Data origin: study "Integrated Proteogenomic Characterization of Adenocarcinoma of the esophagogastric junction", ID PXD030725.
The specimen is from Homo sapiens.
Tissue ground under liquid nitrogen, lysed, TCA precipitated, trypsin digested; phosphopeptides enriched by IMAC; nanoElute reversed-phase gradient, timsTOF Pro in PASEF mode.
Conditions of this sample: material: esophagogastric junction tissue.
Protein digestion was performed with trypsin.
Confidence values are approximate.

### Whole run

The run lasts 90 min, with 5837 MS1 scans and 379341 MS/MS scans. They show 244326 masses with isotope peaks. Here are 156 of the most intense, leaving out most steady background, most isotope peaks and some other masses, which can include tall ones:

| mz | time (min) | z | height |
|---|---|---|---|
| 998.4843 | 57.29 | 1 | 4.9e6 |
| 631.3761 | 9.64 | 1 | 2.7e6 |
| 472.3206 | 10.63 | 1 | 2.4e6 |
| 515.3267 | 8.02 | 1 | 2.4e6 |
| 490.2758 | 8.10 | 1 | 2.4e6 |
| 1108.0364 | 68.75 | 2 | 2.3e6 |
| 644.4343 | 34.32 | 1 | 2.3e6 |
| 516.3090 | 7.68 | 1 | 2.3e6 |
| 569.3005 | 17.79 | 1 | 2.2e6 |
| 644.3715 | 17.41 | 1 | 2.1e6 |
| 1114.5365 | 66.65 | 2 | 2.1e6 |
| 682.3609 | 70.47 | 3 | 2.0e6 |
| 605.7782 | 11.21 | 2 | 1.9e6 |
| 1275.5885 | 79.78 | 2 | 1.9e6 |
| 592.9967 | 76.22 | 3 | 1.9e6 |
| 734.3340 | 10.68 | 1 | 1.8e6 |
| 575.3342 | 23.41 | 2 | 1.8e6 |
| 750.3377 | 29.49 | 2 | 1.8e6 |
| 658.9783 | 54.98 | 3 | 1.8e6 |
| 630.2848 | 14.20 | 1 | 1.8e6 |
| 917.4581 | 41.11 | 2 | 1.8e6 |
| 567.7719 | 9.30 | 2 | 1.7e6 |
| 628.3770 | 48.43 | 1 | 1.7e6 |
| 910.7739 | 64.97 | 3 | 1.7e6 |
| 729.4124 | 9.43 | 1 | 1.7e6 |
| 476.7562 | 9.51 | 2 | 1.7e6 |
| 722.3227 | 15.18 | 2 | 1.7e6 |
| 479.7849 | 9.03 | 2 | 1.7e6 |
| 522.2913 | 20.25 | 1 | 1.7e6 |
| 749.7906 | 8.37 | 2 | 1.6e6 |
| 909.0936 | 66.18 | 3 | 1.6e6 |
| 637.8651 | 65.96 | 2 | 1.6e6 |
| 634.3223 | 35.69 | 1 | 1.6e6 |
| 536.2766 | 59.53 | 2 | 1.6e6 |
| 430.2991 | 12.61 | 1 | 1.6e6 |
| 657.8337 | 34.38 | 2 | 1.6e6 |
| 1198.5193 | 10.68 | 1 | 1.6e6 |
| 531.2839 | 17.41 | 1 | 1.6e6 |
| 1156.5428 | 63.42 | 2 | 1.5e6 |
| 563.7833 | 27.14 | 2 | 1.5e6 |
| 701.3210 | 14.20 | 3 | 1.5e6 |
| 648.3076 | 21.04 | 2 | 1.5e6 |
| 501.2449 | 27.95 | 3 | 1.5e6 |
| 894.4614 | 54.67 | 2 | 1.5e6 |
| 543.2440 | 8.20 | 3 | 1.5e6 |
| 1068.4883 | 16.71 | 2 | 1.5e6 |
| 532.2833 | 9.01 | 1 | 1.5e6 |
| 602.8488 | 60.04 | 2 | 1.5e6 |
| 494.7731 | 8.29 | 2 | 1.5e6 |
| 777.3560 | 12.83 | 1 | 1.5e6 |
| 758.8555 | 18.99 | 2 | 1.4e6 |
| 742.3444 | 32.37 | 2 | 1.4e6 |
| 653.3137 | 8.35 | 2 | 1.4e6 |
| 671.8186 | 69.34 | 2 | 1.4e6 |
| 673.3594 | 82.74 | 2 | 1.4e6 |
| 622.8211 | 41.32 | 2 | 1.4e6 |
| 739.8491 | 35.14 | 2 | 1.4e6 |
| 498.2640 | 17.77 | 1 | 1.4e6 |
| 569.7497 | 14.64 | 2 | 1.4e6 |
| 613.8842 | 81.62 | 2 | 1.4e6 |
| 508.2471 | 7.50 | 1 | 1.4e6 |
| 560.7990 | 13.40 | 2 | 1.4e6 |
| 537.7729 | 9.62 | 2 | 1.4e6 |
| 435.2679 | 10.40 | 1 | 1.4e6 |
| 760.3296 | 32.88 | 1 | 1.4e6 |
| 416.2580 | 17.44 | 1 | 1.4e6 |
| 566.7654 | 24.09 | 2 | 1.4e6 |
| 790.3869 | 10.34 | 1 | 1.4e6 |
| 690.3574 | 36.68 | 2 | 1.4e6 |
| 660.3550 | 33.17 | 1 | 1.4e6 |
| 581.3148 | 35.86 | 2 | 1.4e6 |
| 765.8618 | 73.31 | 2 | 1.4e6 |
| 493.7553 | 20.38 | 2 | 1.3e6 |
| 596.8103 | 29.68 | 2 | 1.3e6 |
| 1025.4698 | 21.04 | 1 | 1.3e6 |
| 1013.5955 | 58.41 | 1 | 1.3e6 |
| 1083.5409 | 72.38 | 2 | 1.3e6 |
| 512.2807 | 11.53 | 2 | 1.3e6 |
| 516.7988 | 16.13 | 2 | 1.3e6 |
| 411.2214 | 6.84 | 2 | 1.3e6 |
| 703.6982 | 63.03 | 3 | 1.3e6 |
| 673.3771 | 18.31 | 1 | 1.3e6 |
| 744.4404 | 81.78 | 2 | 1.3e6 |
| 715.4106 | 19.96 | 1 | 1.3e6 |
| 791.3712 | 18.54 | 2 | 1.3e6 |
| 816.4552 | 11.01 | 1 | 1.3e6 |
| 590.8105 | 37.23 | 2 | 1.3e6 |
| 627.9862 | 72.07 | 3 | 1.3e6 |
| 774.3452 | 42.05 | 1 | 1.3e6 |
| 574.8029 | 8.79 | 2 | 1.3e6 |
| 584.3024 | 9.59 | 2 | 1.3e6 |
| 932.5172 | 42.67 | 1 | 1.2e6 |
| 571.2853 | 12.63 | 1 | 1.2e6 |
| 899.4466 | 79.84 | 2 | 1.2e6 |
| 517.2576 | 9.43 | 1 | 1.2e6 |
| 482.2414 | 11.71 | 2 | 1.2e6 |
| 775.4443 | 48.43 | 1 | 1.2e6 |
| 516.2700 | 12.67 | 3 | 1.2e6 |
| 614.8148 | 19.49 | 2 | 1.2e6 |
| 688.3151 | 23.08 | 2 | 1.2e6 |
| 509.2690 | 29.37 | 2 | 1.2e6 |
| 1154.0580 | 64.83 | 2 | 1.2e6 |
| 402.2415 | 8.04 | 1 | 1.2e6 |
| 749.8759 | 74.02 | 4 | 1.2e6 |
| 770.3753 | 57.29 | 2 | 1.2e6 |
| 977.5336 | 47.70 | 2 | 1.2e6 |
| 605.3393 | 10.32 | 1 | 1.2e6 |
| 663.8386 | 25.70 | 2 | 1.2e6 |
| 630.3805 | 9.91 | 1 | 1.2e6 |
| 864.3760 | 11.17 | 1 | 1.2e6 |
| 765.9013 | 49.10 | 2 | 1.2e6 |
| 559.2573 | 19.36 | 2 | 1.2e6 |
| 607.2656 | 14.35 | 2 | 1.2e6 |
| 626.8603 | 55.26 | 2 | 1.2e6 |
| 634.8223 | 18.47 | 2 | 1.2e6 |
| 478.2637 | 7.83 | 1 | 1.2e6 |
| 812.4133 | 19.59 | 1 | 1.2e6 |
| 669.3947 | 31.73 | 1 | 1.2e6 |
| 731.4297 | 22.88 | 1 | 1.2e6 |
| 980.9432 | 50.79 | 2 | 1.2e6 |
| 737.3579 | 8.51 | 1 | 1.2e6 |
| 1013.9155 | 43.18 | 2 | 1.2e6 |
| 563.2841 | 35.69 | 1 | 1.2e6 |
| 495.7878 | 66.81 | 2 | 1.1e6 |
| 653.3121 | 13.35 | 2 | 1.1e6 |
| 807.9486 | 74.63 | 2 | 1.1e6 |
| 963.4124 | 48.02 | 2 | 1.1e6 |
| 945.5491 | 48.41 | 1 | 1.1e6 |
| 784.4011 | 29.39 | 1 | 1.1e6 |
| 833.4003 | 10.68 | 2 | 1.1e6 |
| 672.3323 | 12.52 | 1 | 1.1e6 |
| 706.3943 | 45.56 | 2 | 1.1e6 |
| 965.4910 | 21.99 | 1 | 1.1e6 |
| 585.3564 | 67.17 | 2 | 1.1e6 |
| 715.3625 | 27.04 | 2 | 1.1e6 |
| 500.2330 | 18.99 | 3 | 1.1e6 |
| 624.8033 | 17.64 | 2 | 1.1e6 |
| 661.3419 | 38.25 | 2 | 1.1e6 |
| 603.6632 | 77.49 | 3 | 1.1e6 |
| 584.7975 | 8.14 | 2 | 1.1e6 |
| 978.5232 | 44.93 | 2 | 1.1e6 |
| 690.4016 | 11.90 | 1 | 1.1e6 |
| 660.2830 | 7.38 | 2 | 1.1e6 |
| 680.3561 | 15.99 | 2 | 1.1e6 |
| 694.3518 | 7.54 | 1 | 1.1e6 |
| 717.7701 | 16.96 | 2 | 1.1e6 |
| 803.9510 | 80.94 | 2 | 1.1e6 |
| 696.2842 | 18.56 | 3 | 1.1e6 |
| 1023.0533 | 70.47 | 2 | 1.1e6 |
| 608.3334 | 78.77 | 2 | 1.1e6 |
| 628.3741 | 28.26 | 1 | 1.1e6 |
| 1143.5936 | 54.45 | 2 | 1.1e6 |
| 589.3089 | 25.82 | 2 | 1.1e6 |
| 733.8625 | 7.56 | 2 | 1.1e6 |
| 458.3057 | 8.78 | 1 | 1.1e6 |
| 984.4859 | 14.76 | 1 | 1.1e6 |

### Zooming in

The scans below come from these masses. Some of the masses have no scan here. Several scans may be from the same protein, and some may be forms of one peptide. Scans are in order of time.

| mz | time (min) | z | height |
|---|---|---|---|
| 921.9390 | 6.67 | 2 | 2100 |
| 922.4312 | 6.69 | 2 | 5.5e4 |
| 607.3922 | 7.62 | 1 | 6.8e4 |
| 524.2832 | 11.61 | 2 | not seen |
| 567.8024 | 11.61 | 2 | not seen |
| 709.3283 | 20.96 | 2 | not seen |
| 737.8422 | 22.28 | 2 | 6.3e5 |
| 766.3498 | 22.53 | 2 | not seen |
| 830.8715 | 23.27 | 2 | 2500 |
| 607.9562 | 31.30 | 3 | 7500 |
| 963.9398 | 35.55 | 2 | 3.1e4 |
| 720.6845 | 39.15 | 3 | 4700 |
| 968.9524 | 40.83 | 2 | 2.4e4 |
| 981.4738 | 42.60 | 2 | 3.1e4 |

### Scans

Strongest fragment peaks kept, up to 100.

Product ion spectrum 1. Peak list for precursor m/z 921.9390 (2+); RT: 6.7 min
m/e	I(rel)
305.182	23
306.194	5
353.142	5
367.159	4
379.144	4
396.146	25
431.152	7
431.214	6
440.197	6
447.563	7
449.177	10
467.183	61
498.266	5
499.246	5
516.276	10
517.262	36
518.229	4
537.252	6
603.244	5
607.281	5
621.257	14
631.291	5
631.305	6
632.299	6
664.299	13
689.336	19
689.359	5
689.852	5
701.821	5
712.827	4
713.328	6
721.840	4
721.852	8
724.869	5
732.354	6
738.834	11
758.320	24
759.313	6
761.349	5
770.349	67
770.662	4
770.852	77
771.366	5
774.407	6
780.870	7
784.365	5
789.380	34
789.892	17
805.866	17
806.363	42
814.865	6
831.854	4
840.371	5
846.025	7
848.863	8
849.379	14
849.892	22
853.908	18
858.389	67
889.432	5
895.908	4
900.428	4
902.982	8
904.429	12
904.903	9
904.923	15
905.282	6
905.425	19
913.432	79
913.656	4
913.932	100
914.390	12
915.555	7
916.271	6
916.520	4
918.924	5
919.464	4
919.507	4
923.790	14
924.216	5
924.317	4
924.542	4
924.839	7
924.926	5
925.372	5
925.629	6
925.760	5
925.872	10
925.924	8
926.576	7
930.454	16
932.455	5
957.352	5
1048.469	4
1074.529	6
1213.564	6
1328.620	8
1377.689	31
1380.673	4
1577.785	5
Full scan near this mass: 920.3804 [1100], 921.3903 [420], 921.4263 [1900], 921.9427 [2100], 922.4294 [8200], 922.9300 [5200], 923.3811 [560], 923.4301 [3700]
Peptide matches:
1. HEEAPGHRPTTNPNASK - 99%
Peaks accounted for:
p-17^2 M+1	913.932
p-17^2	913.432
b(4)	467.183
b(3)	396.146
b(7)	758.320
y(3)	305.182
b(6)	621.257
b(12)^2	664.299
b(4)-18	449.177
y(5)	516.276
y(12)-18^2	631.305
b(11)	1213.564
b(13)^2 M+1	713.328
b(16)-17^2	840.371
b(11)^2	607.281
y(5)-18	498.266
y(5)-17	499.246
b(6)-18	603.244
b(14)-17^2	761.349
b(13)^2	712.827

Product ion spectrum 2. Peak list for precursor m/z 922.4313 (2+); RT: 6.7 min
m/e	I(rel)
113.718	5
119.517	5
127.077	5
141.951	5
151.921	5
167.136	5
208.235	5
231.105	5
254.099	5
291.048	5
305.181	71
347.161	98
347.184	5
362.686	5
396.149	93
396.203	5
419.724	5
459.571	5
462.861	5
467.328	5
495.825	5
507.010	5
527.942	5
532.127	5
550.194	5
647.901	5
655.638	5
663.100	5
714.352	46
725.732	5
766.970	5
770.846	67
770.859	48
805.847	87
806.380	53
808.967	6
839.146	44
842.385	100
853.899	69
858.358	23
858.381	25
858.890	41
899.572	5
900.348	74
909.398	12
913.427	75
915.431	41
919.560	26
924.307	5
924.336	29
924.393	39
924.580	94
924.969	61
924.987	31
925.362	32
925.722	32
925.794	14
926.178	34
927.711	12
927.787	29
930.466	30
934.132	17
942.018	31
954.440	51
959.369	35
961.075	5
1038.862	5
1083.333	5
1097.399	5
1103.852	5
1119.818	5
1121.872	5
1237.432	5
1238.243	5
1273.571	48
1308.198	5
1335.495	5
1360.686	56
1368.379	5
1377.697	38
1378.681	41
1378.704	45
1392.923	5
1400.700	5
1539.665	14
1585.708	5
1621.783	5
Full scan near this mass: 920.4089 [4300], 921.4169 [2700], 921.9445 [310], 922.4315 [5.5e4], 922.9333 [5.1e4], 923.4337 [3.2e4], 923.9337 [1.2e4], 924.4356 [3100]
Peptide matches: no peptide assigned

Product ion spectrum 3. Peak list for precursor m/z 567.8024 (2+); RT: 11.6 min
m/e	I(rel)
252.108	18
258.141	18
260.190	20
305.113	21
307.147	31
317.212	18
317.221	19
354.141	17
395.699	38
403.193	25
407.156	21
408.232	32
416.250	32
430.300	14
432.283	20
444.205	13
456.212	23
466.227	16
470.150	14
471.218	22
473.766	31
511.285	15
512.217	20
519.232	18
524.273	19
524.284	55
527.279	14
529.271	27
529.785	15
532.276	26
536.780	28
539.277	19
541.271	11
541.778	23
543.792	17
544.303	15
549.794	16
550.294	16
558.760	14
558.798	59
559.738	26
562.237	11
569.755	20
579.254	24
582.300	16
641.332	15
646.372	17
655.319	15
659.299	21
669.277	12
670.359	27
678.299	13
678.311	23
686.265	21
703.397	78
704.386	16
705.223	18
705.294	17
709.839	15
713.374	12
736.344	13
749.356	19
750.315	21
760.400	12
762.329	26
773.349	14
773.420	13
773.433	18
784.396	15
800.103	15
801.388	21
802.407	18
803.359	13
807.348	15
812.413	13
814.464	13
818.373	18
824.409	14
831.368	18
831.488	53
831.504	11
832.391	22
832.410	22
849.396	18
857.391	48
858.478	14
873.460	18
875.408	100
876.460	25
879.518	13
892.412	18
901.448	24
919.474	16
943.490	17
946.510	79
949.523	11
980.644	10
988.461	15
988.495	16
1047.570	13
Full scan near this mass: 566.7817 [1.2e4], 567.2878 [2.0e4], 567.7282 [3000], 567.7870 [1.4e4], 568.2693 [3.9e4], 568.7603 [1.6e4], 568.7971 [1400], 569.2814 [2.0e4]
Peptide matches:
1. STDKGESLGIK - 99%
Peaks accounted for:
b(9)	875.408
y(9)	946.510
y(7)	703.397
p-18^2	558.798
y(10)^2	524.284
y(8)	831.488
b(9)-18	857.391
y(8)^2	416.250
y(9)^2	473.766
b(5)-18	471.218
y(3)	317.221
b(8)	818.373
y(6)	646.372
b(7)	705.294
b(10)	988.495
y(4)	430.300
y(8)-17	814.464
y(10)	1047.570

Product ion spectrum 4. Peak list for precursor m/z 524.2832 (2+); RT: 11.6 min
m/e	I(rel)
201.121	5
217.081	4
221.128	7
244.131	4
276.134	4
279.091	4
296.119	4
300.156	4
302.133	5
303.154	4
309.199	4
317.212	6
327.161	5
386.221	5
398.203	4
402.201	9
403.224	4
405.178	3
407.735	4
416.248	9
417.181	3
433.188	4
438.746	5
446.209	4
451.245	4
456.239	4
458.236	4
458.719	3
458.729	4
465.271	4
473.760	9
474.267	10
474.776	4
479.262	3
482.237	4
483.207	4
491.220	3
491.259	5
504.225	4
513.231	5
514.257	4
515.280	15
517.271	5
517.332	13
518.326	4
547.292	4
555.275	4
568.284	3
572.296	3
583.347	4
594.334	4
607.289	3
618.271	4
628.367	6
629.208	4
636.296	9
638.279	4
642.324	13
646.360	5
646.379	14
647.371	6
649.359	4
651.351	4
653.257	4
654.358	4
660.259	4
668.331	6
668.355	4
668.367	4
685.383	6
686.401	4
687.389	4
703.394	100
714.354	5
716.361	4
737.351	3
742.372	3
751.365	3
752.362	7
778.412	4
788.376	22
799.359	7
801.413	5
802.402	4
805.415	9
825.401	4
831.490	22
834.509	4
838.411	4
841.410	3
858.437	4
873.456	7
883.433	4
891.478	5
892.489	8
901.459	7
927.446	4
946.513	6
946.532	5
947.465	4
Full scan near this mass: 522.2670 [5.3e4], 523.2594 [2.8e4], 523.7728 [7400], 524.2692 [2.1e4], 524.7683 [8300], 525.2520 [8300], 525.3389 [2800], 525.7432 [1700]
Against scan 3, this peptide measures about 87.04 Da lighter. The peaks in common include that scan's y(3), y(6), y(7), y(8), y(8)^2, y(9) and y(9)^2. Shifted by that mass: that scan's b(7) to 618.271 (b(6) here), b(9) to 788.376 (b(8) here), b(10) to 901.459 (b(9) here).
Peptide matches:
1. TDKGESLGIK - 99%
Peaks accounted for:
y(7)	703.394
b(8)	788.376
y(8)	831.490
p-18^2	515.280
y(6)	646.379
y(5)	517.332
y(8)^2	416.248
b(4)	402.201
y(9)^2	473.760
b(9)	901.459
y(3)	317.212
y(7)-18	685.383
y(9)	946.513
y(6)-18	628.367
b(5)-18	513.231
b(3)-18	327.161
int(SL)	201.121
y(8)-17^2	407.735
b(6)	618.271
b(2)	217.081

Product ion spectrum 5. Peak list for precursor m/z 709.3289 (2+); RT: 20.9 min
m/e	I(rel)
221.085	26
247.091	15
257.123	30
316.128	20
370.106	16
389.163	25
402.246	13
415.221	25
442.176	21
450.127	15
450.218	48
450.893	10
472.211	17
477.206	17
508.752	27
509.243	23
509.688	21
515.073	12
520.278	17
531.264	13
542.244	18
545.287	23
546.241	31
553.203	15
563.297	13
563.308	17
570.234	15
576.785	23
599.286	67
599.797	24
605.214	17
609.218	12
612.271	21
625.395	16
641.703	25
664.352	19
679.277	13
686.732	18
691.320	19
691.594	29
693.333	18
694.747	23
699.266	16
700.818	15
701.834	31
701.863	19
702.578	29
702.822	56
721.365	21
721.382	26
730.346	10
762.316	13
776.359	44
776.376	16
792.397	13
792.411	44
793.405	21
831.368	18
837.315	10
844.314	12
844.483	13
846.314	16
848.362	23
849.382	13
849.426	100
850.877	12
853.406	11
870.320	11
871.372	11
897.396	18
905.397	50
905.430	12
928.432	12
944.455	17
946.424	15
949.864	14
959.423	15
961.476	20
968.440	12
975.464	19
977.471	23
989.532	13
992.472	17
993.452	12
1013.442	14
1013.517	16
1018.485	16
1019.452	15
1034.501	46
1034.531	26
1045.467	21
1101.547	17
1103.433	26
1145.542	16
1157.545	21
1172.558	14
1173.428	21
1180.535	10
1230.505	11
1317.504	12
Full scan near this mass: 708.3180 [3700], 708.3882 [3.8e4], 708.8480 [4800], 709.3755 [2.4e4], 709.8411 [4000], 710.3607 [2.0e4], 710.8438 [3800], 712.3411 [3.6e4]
Peptide matches:
1. YGYGQGAGTLSTDK - 99%
Peaks accounted for:
y(9)	849.426
y(12)^2	599.286
y(4)	450.218
y(11)	1034.501
y(8)	792.411
int(QGA)	257.123
y(11)-18^2	508.752
y(5)-18	545.287
y(10)	977.471
y(11)-17^2	509.243
y(7)	721.365
y(6)	664.352
y(5)	563.308
p-17^2	700.818
b(7)-18	679.277
b(10)	968.440
b(6)-17	609.218
y(12)-17	1180.535

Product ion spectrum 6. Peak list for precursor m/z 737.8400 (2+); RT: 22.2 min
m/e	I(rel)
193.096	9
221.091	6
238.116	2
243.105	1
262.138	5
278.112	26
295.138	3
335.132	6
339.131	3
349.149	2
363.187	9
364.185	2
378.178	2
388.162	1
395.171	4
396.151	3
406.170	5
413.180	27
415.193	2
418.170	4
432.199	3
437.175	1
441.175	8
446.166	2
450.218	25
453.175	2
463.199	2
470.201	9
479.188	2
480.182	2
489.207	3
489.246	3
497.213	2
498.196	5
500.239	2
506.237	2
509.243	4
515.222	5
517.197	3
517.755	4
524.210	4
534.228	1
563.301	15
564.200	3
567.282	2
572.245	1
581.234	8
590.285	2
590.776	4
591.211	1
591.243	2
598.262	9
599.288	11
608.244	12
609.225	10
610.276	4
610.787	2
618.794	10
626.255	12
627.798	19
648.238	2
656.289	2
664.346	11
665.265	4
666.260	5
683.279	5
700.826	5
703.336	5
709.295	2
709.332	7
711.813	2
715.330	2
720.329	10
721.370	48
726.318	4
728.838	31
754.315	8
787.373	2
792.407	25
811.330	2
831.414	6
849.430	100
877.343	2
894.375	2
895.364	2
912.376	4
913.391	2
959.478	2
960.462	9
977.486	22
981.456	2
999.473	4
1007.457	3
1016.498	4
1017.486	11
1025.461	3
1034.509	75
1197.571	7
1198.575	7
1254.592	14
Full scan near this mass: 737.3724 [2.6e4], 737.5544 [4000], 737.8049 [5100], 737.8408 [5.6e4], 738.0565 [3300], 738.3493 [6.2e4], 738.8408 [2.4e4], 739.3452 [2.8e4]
Relative to scan 5, this peptide measures about 57.02 Da heavier. Recurring here: that scan's y(5), y(6), y(7), y(8), y(9), y(10), y(11) and y(12)^2. Moved by the same mass: scan 5's b(10) to 1025.461 (b(11) here).
Peptide matches:
1. GYGYGQGAGTLSTDK - 99%
Peaks accounted for:
y(9)	849.430
y(11)	1034.509
y(7)	721.370
p-18^2	728.838
a(4)	413.180
b(3)	278.112
y(8)	792.407
y(4)	450.218
y(10)	977.486
y(13)^2	627.798
y(5)	563.301
y(13)	1254.592
b(6)	626.255
b(6)-18	608.244
y(11)-17	1017.486
y(6)	664.346
y(12)^2	599.288
b(6)-17	609.225
y(13)-18^2	618.794
a(2)	193.096
y(10)-17	960.462
a(6)	598.262
a(5)	470.201
y(3)	363.187
b(4)	441.175
b(8)	754.315
y(14)^2	709.332
y(12) M+1	1198.575
y(12)	1197.571
b(2)	221.091
y(9)-18	831.414
b(5)	498.196
y(2)	262.138
b(7)	683.279
int(GYGQ)	406.170
y(11)-18	1016.498
y(12)-17^2	590.776
b(7)-18	665.265
a(8)	726.318
b(10)	912.376
y(11)^2	517.755
y(11)-17^2	509.243
b(11)	1025.461
b(11)-18	1007.457
y(10)^2	489.246
b(9)	811.330
int(YGQ)	349.149
b(5)-18	480.182
b(10)-17	895.364
y(10)-18	959.478
b(10)-18	894.375
y(12)-18^2	590.285

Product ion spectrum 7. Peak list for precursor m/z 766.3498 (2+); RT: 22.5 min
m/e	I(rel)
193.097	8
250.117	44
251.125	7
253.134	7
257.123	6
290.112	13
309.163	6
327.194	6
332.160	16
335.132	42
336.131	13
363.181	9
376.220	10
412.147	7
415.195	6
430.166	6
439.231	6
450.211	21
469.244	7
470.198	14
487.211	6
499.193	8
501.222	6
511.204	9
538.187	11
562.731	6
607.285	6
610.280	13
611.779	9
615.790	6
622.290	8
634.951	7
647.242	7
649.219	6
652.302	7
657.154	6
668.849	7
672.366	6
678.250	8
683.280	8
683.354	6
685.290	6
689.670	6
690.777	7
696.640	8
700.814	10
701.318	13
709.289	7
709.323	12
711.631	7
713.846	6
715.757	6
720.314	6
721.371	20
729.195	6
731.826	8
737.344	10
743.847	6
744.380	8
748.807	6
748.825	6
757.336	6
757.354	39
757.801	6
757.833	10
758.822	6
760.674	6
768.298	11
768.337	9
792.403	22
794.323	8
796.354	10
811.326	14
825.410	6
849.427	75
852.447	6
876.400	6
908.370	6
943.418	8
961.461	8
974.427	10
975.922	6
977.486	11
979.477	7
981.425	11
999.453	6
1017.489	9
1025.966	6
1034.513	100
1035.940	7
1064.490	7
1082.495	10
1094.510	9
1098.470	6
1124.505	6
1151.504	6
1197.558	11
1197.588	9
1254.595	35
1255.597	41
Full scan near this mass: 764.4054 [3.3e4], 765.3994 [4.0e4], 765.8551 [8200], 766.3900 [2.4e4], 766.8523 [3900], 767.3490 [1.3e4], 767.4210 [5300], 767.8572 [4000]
Against scan 6, this peptide measures about 57.02 Da heavier. The peaks in common include scan 6's y(7), y(8), y(9), y(10), y(11), y(12), y(13) and y(14)^2. Moved by the same mass: that scan's b(3) to 335.132, b(6) to 683.280, b(8) to 811.326, b(11) to 1082.495.
Peptide matches:
1. [Carbamidomethyl]-GYGYGQGAGTLSTDK - 80%
Peaks accounted for:
y(11)	1034.513
y(9)	849.427
a(2)	250.117
b(3)	335.132
y(13) M+1	1255.597
p-18^2	757.354
y(13)	1254.595
y(8)	792.403
y(4)	450.211
y(7)	721.371
b(8)	811.326
y(14)-17^2 M+1	701.318
y(14)^2	709.323
y(10)	977.486
y(14)-17^2	700.814
b(11)	1082.495
p-17^2	757.833
y(11)-17	1017.489
y(12)	1197.588
y(3)	363.181
b(6)	683.280
b(8)-17	794.323
b(11)-18	1064.490
b(12)-18	1151.504
int(QGA)	257.123

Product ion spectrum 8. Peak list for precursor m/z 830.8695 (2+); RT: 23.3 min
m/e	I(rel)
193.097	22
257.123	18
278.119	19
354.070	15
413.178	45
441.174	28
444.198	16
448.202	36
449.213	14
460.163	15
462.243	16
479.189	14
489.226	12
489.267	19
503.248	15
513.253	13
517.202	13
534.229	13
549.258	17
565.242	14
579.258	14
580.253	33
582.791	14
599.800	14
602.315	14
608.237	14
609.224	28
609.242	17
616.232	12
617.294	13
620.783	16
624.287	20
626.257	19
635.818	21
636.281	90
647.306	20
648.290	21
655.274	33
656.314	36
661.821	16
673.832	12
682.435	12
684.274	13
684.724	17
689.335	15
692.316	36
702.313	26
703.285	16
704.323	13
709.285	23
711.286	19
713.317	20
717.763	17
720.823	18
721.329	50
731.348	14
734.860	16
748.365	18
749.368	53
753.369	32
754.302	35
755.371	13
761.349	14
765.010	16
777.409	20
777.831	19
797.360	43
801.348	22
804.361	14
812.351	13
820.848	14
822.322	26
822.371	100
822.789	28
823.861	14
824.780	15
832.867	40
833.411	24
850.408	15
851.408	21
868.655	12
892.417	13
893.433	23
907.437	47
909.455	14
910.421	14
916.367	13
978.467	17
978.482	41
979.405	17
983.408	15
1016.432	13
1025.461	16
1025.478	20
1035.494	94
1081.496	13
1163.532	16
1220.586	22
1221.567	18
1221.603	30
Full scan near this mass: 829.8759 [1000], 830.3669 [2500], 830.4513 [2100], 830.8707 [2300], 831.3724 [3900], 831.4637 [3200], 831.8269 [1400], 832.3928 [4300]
Against scan 6, this peptide measures about 186.06 Da heavier. Recurring here: that scan's b(4), b(6), b(8) and b(11). Shifted by that mass: that scan's y(2) to 448.202 (y(4) here), y(3) to 549.258 (y(5) here), y(4) to 636.281 (y(6) here), y(5) to 749.368 (y(7) here), y(6) to 850.408 (y(8) here).
Peptide matches:
1. GYGYGQGAGTLSTDKGE - 99%
Peaks accounted for:
p-17^2	822.371
y(11)	1035.494
y(6)	636.281
y(7)	749.368
y(9)	907.437
a(4)	413.178
y(14)^2	692.316
y(4)	448.202
b(8)	754.302
b(6)-17	609.224
b(4)	441.174
y(13)	1220.586
a(2)	193.097
b(6)	626.257
y(15)^2	720.823
int(QGA)	257.123
y(5)	549.258
y(10)	978.467
y(12)	1163.532
b(11)	1025.461
y(8)	850.408
y(7)-18	731.348
b(6)-18	608.237

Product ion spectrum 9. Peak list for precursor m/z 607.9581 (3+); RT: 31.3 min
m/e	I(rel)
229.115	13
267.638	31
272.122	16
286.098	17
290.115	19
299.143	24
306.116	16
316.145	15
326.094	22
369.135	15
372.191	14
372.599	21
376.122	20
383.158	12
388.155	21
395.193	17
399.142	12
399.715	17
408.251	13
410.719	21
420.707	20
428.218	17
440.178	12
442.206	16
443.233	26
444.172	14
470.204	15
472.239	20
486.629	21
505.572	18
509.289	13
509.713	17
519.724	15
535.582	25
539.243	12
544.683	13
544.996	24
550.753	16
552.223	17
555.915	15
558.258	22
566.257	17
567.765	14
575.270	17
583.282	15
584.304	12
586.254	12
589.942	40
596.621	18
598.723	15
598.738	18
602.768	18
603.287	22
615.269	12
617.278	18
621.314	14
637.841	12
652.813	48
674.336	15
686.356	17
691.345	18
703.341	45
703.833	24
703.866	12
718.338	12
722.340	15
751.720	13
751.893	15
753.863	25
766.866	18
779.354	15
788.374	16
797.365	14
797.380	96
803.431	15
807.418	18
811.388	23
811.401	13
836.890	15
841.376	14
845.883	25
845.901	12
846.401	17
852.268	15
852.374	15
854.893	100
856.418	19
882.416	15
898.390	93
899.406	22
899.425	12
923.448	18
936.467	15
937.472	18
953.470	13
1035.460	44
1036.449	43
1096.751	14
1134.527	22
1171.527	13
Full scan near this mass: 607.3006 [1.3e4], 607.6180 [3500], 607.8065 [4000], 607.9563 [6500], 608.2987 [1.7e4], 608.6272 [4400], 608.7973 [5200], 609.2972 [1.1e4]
Peptide matches:
1. LDSTTVAVHGEEIYC[Carbamidomethyl]K - 99%
Peaks accounted for:
y(15)^2	854.893
y(14)^2	797.380
y(7)	898.390
y(11)^2	652.813
y(12)^2	703.341
y(8)	1035.460
y(15)-18^2	845.883
y(13)^2	753.863
y(9)	1134.527
y(10)^2	603.287
y(2)-17	290.115
y(8)-17^2	509.713
y(4)-17	566.257
y(14)-18^2	788.374
y(4)	583.282
y(3)	470.204
b(3)	316.145
y(6)	841.376
y(9)^2	567.765
b(2)	229.115

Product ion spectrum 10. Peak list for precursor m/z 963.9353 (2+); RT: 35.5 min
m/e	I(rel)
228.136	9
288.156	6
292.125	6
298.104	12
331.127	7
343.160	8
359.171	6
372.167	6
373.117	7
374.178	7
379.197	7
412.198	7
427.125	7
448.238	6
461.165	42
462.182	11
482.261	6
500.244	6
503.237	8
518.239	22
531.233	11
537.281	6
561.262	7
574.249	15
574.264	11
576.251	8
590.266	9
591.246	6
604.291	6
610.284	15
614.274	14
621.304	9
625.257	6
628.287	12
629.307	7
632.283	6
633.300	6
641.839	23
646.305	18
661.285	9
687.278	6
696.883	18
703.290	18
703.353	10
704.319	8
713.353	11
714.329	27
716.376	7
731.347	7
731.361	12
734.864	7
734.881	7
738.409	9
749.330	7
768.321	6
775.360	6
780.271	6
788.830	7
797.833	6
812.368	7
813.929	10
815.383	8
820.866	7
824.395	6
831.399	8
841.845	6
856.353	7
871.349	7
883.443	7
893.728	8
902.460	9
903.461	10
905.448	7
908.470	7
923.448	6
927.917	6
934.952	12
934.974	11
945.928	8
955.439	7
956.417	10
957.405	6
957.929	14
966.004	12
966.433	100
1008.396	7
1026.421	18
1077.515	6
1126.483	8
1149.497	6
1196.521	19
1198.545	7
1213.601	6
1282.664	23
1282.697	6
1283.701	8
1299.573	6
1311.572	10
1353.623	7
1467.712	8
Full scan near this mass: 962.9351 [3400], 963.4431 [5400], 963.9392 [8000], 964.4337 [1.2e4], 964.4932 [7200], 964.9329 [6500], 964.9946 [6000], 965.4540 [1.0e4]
Peptide matches:
1. NLDSTTVAVHGEEIYC[Trioxidation]K - 90%
Peaks accounted for:
y(3)	461.165
b(7)-17	714.329
y(10)	1196.521
y(5)	703.290
y(8)	1026.421
y(4)	574.249
b(6)-18	614.274
b(7)	731.361
y(2)	298.104
b(7)-18	713.353
b(5)	531.233
a(7)	703.353
b(2)	228.136
b(15)^2	815.383
b(3)	343.160
y(7)-18	871.349
p-17^2	955.439
y(13)^2	749.330
y(8)-18	1008.396
b(13)	1353.623
b(9)-18	883.443
y(15)-17^2	841.845
b(6)	632.283
b(12)-17^2	604.291
b(11)-18	1077.515

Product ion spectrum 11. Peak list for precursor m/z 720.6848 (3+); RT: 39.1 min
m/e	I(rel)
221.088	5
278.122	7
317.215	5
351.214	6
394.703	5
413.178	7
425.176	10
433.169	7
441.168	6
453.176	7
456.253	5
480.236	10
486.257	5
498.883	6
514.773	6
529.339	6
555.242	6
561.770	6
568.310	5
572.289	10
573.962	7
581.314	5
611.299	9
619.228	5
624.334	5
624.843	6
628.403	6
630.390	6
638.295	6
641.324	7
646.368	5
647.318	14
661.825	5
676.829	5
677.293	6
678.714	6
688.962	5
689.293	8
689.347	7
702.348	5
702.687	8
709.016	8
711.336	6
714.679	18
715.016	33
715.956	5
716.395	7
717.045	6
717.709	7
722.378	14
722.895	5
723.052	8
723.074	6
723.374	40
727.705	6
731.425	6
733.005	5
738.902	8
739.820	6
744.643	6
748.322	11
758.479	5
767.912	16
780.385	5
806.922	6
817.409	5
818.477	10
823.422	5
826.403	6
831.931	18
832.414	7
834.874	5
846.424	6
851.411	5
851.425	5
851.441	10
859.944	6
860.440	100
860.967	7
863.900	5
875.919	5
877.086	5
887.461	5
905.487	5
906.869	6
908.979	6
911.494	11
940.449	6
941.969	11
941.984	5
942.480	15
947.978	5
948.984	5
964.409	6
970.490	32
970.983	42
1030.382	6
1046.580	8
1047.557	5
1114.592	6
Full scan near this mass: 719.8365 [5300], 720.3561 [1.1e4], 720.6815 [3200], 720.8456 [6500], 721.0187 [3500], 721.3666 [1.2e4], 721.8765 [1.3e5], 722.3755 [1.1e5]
Compared with scan 6, the neutral mass is about 685.37 Da heavier. Shifted by that mass, divided by the ion's charge: that scan's y(10)^2 to 831.931 (y(17)^2 here), y(11)^2 to 860.440 (y(18)^2 here), y(12)^2 to 941.969 (y(19)^2 here), y(13)^2 to 970.490 (y(20)^2 here).
Peptide matches:
1. GYGYGQ[Deamidated]GAGTLSTDKGESLGIK - 60%
Peaks accounted for:
y(18)^2	860.440
p-17^3	715.016
y(20)^2	970.490
y(17)^2	831.931
p-18^3	714.679
y(20)^3	647.318
y(19)^2	941.969
y(18)-18^2	851.441
y(15)^2	738.902
y(17)-17^2	823.422
y(3)	317.215
y(10)	1047.557
y(6)	646.368
y(12)^2	624.334

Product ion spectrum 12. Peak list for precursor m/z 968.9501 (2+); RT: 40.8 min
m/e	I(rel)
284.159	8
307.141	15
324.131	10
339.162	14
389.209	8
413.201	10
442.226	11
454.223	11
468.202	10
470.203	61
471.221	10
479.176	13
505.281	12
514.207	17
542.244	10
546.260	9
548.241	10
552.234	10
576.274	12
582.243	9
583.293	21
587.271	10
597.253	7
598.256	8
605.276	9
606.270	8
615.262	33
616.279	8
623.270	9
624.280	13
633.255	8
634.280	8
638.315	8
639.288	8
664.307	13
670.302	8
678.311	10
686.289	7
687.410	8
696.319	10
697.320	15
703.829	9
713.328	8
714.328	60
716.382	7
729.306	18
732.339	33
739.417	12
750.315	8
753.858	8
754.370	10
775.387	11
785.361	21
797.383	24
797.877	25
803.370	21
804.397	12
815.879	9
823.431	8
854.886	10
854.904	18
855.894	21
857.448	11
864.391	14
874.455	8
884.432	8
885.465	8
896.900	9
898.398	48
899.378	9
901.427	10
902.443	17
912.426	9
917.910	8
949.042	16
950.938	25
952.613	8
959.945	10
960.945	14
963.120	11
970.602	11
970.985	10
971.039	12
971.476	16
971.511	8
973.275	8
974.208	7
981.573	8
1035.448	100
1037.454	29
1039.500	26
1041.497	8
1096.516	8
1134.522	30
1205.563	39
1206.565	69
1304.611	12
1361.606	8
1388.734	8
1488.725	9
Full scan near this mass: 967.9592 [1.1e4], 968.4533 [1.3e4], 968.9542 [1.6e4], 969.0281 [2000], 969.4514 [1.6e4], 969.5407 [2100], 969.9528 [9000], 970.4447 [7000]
Relative to scan 9, this peptide measures about 115.03 Da heavier. Shared peaks include that scan's y(3), y(4), y(7), y(8), y(9), y(13)^2, y(14)^2 and y(15)^2.
Peptide matches:
1. N[Deamidated]LDSTTVAVHGEEIYC[Carbamidomethyl]K - 99%
Peaks accounted for:
y(8)	1035.448
y(3)	470.203
b(7)-18	714.328
y(7)	898.398
y(10)	1205.563
b(6)-18	615.262
b(7)	732.339
y(9)	1134.522
b(10)	1039.500
y(14)^2 M+1	797.877
y(14)^2	797.383
b(8)-18	785.361
y(4)	583.293
b(8)	803.370
y(15)^2	854.904
b(9)	902.443
b(5)-18	514.207
y(2)	307.141
y(11)	1304.611
int(HGE)	324.131
p-18^2	959.945
b(15)^2	815.879
y(13)-18	1488.725
y(13)^2	753.858
b(9)-18	884.432
b(11)	1096.516

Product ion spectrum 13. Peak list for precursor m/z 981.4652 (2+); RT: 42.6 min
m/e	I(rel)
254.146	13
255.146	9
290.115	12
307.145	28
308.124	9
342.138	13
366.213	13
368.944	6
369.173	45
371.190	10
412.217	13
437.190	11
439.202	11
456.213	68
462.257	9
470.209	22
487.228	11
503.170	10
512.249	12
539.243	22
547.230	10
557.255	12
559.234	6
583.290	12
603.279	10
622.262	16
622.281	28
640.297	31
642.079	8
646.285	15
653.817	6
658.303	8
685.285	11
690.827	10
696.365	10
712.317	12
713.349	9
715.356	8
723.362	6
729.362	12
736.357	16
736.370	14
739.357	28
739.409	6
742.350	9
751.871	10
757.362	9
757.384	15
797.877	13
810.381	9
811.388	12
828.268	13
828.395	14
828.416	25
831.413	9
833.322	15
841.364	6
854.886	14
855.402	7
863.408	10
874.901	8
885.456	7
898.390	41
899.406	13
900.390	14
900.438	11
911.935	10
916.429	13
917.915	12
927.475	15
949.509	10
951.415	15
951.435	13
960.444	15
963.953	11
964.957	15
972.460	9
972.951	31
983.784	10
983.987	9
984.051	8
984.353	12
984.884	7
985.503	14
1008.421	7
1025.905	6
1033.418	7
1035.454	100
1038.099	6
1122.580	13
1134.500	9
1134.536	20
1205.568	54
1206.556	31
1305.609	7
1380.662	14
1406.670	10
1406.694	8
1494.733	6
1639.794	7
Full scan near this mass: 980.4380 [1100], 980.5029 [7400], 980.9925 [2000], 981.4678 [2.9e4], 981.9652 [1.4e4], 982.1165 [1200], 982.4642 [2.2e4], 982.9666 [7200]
Compared with scan 12, this peptide measures about 25.03 Da heavier. Recurring here: scan 12's y(2), y(3), y(4), y(7), y(8), y(9), y(10) and y(15)^2. Shifted by that mass, divided by the ion's charge: scan 12's b(7) to 757.362, b(8) to 828.416, b(9) to 927.475, b(15)^2 to 828.395.
Peptide matches:
1. [Delta:H(2)C(2)]-NLDSTTVAVHGEEIYC[Carbamidomethyl]K - 90%
Peaks accounted for:
y(8)	1035.454
b(4)	456.213
y(10)	1205.568
b(3)	369.173
y(7)	898.390
p-17^2	972.951
b(6)-18	640.297
b(7)-18	739.357
y(2)	307.145
b(8)	828.416
b(5)-18	539.243
y(3)	470.209
y(9)	1134.536
b(9)	927.475
b(15)^2	828.395
y(15)^2	854.886
b(2)	254.146
b(16)-18^2	899.406
b(5)	557.255
b(8)-17	811.388
y(2)-17	290.115
y(4)	583.290
y(10)^2	603.279
b(7)	757.362
p-18^2	972.460
b(6)	658.303
y(6)	841.364

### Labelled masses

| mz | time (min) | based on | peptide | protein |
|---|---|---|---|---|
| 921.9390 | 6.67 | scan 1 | HEEAPGHRPTTNPNASK | CSRP1 |
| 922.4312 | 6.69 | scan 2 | unlabelled | - |
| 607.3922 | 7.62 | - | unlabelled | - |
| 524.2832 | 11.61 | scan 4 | TDKGESLGIK | CSRP1 |
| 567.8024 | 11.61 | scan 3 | STDKGESLGIK | CSRP1 |
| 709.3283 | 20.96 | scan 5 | YGYGQGAGTLSTDK | CSRP1 |
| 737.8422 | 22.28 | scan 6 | GYGYGQGAGTLSTDK | CSRP1 |
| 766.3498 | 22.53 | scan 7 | [Carbamidomethyl]-GYGYGQGAGTLSTDK (uncertain) | CSRP1, if the peptide is right |
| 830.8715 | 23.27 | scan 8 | GYGYGQGAGTLSTDKGE | CSRP1 |
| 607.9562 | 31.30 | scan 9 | LDSTTVAVHGEEIYC[Carbamidomethyl]K | CSRP1 |
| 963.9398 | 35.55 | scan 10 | NLDSTTVAVHGEEIYC[Trioxidation]K | CSRP1 |
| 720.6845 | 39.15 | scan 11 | GYGYGQ[Deamidated]GAGTLSTDKGESLGIK (uncertain) | CSRP1, if the peptide is right |
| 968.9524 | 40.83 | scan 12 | N[Deamidated]LDSTTVAVHGEEIYC[Carbamidomethyl]K | CSRP1 |
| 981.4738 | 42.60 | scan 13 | [Delta:H(2)C(2)]-NLDSTTVAVHGEEIYC[Carbamidomethyl]K | CSRP1 |

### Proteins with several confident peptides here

- Scans 1, 3, 4, 5, 6, 8, 9, 10, 12 and 13: 8 peptides of Cysteine and glycine-rich protein 1 (CSRP1, P21291). These scans cover residues 43-59 and 70-108 of its 193 residues. Scans 7 and 11 may belong here too.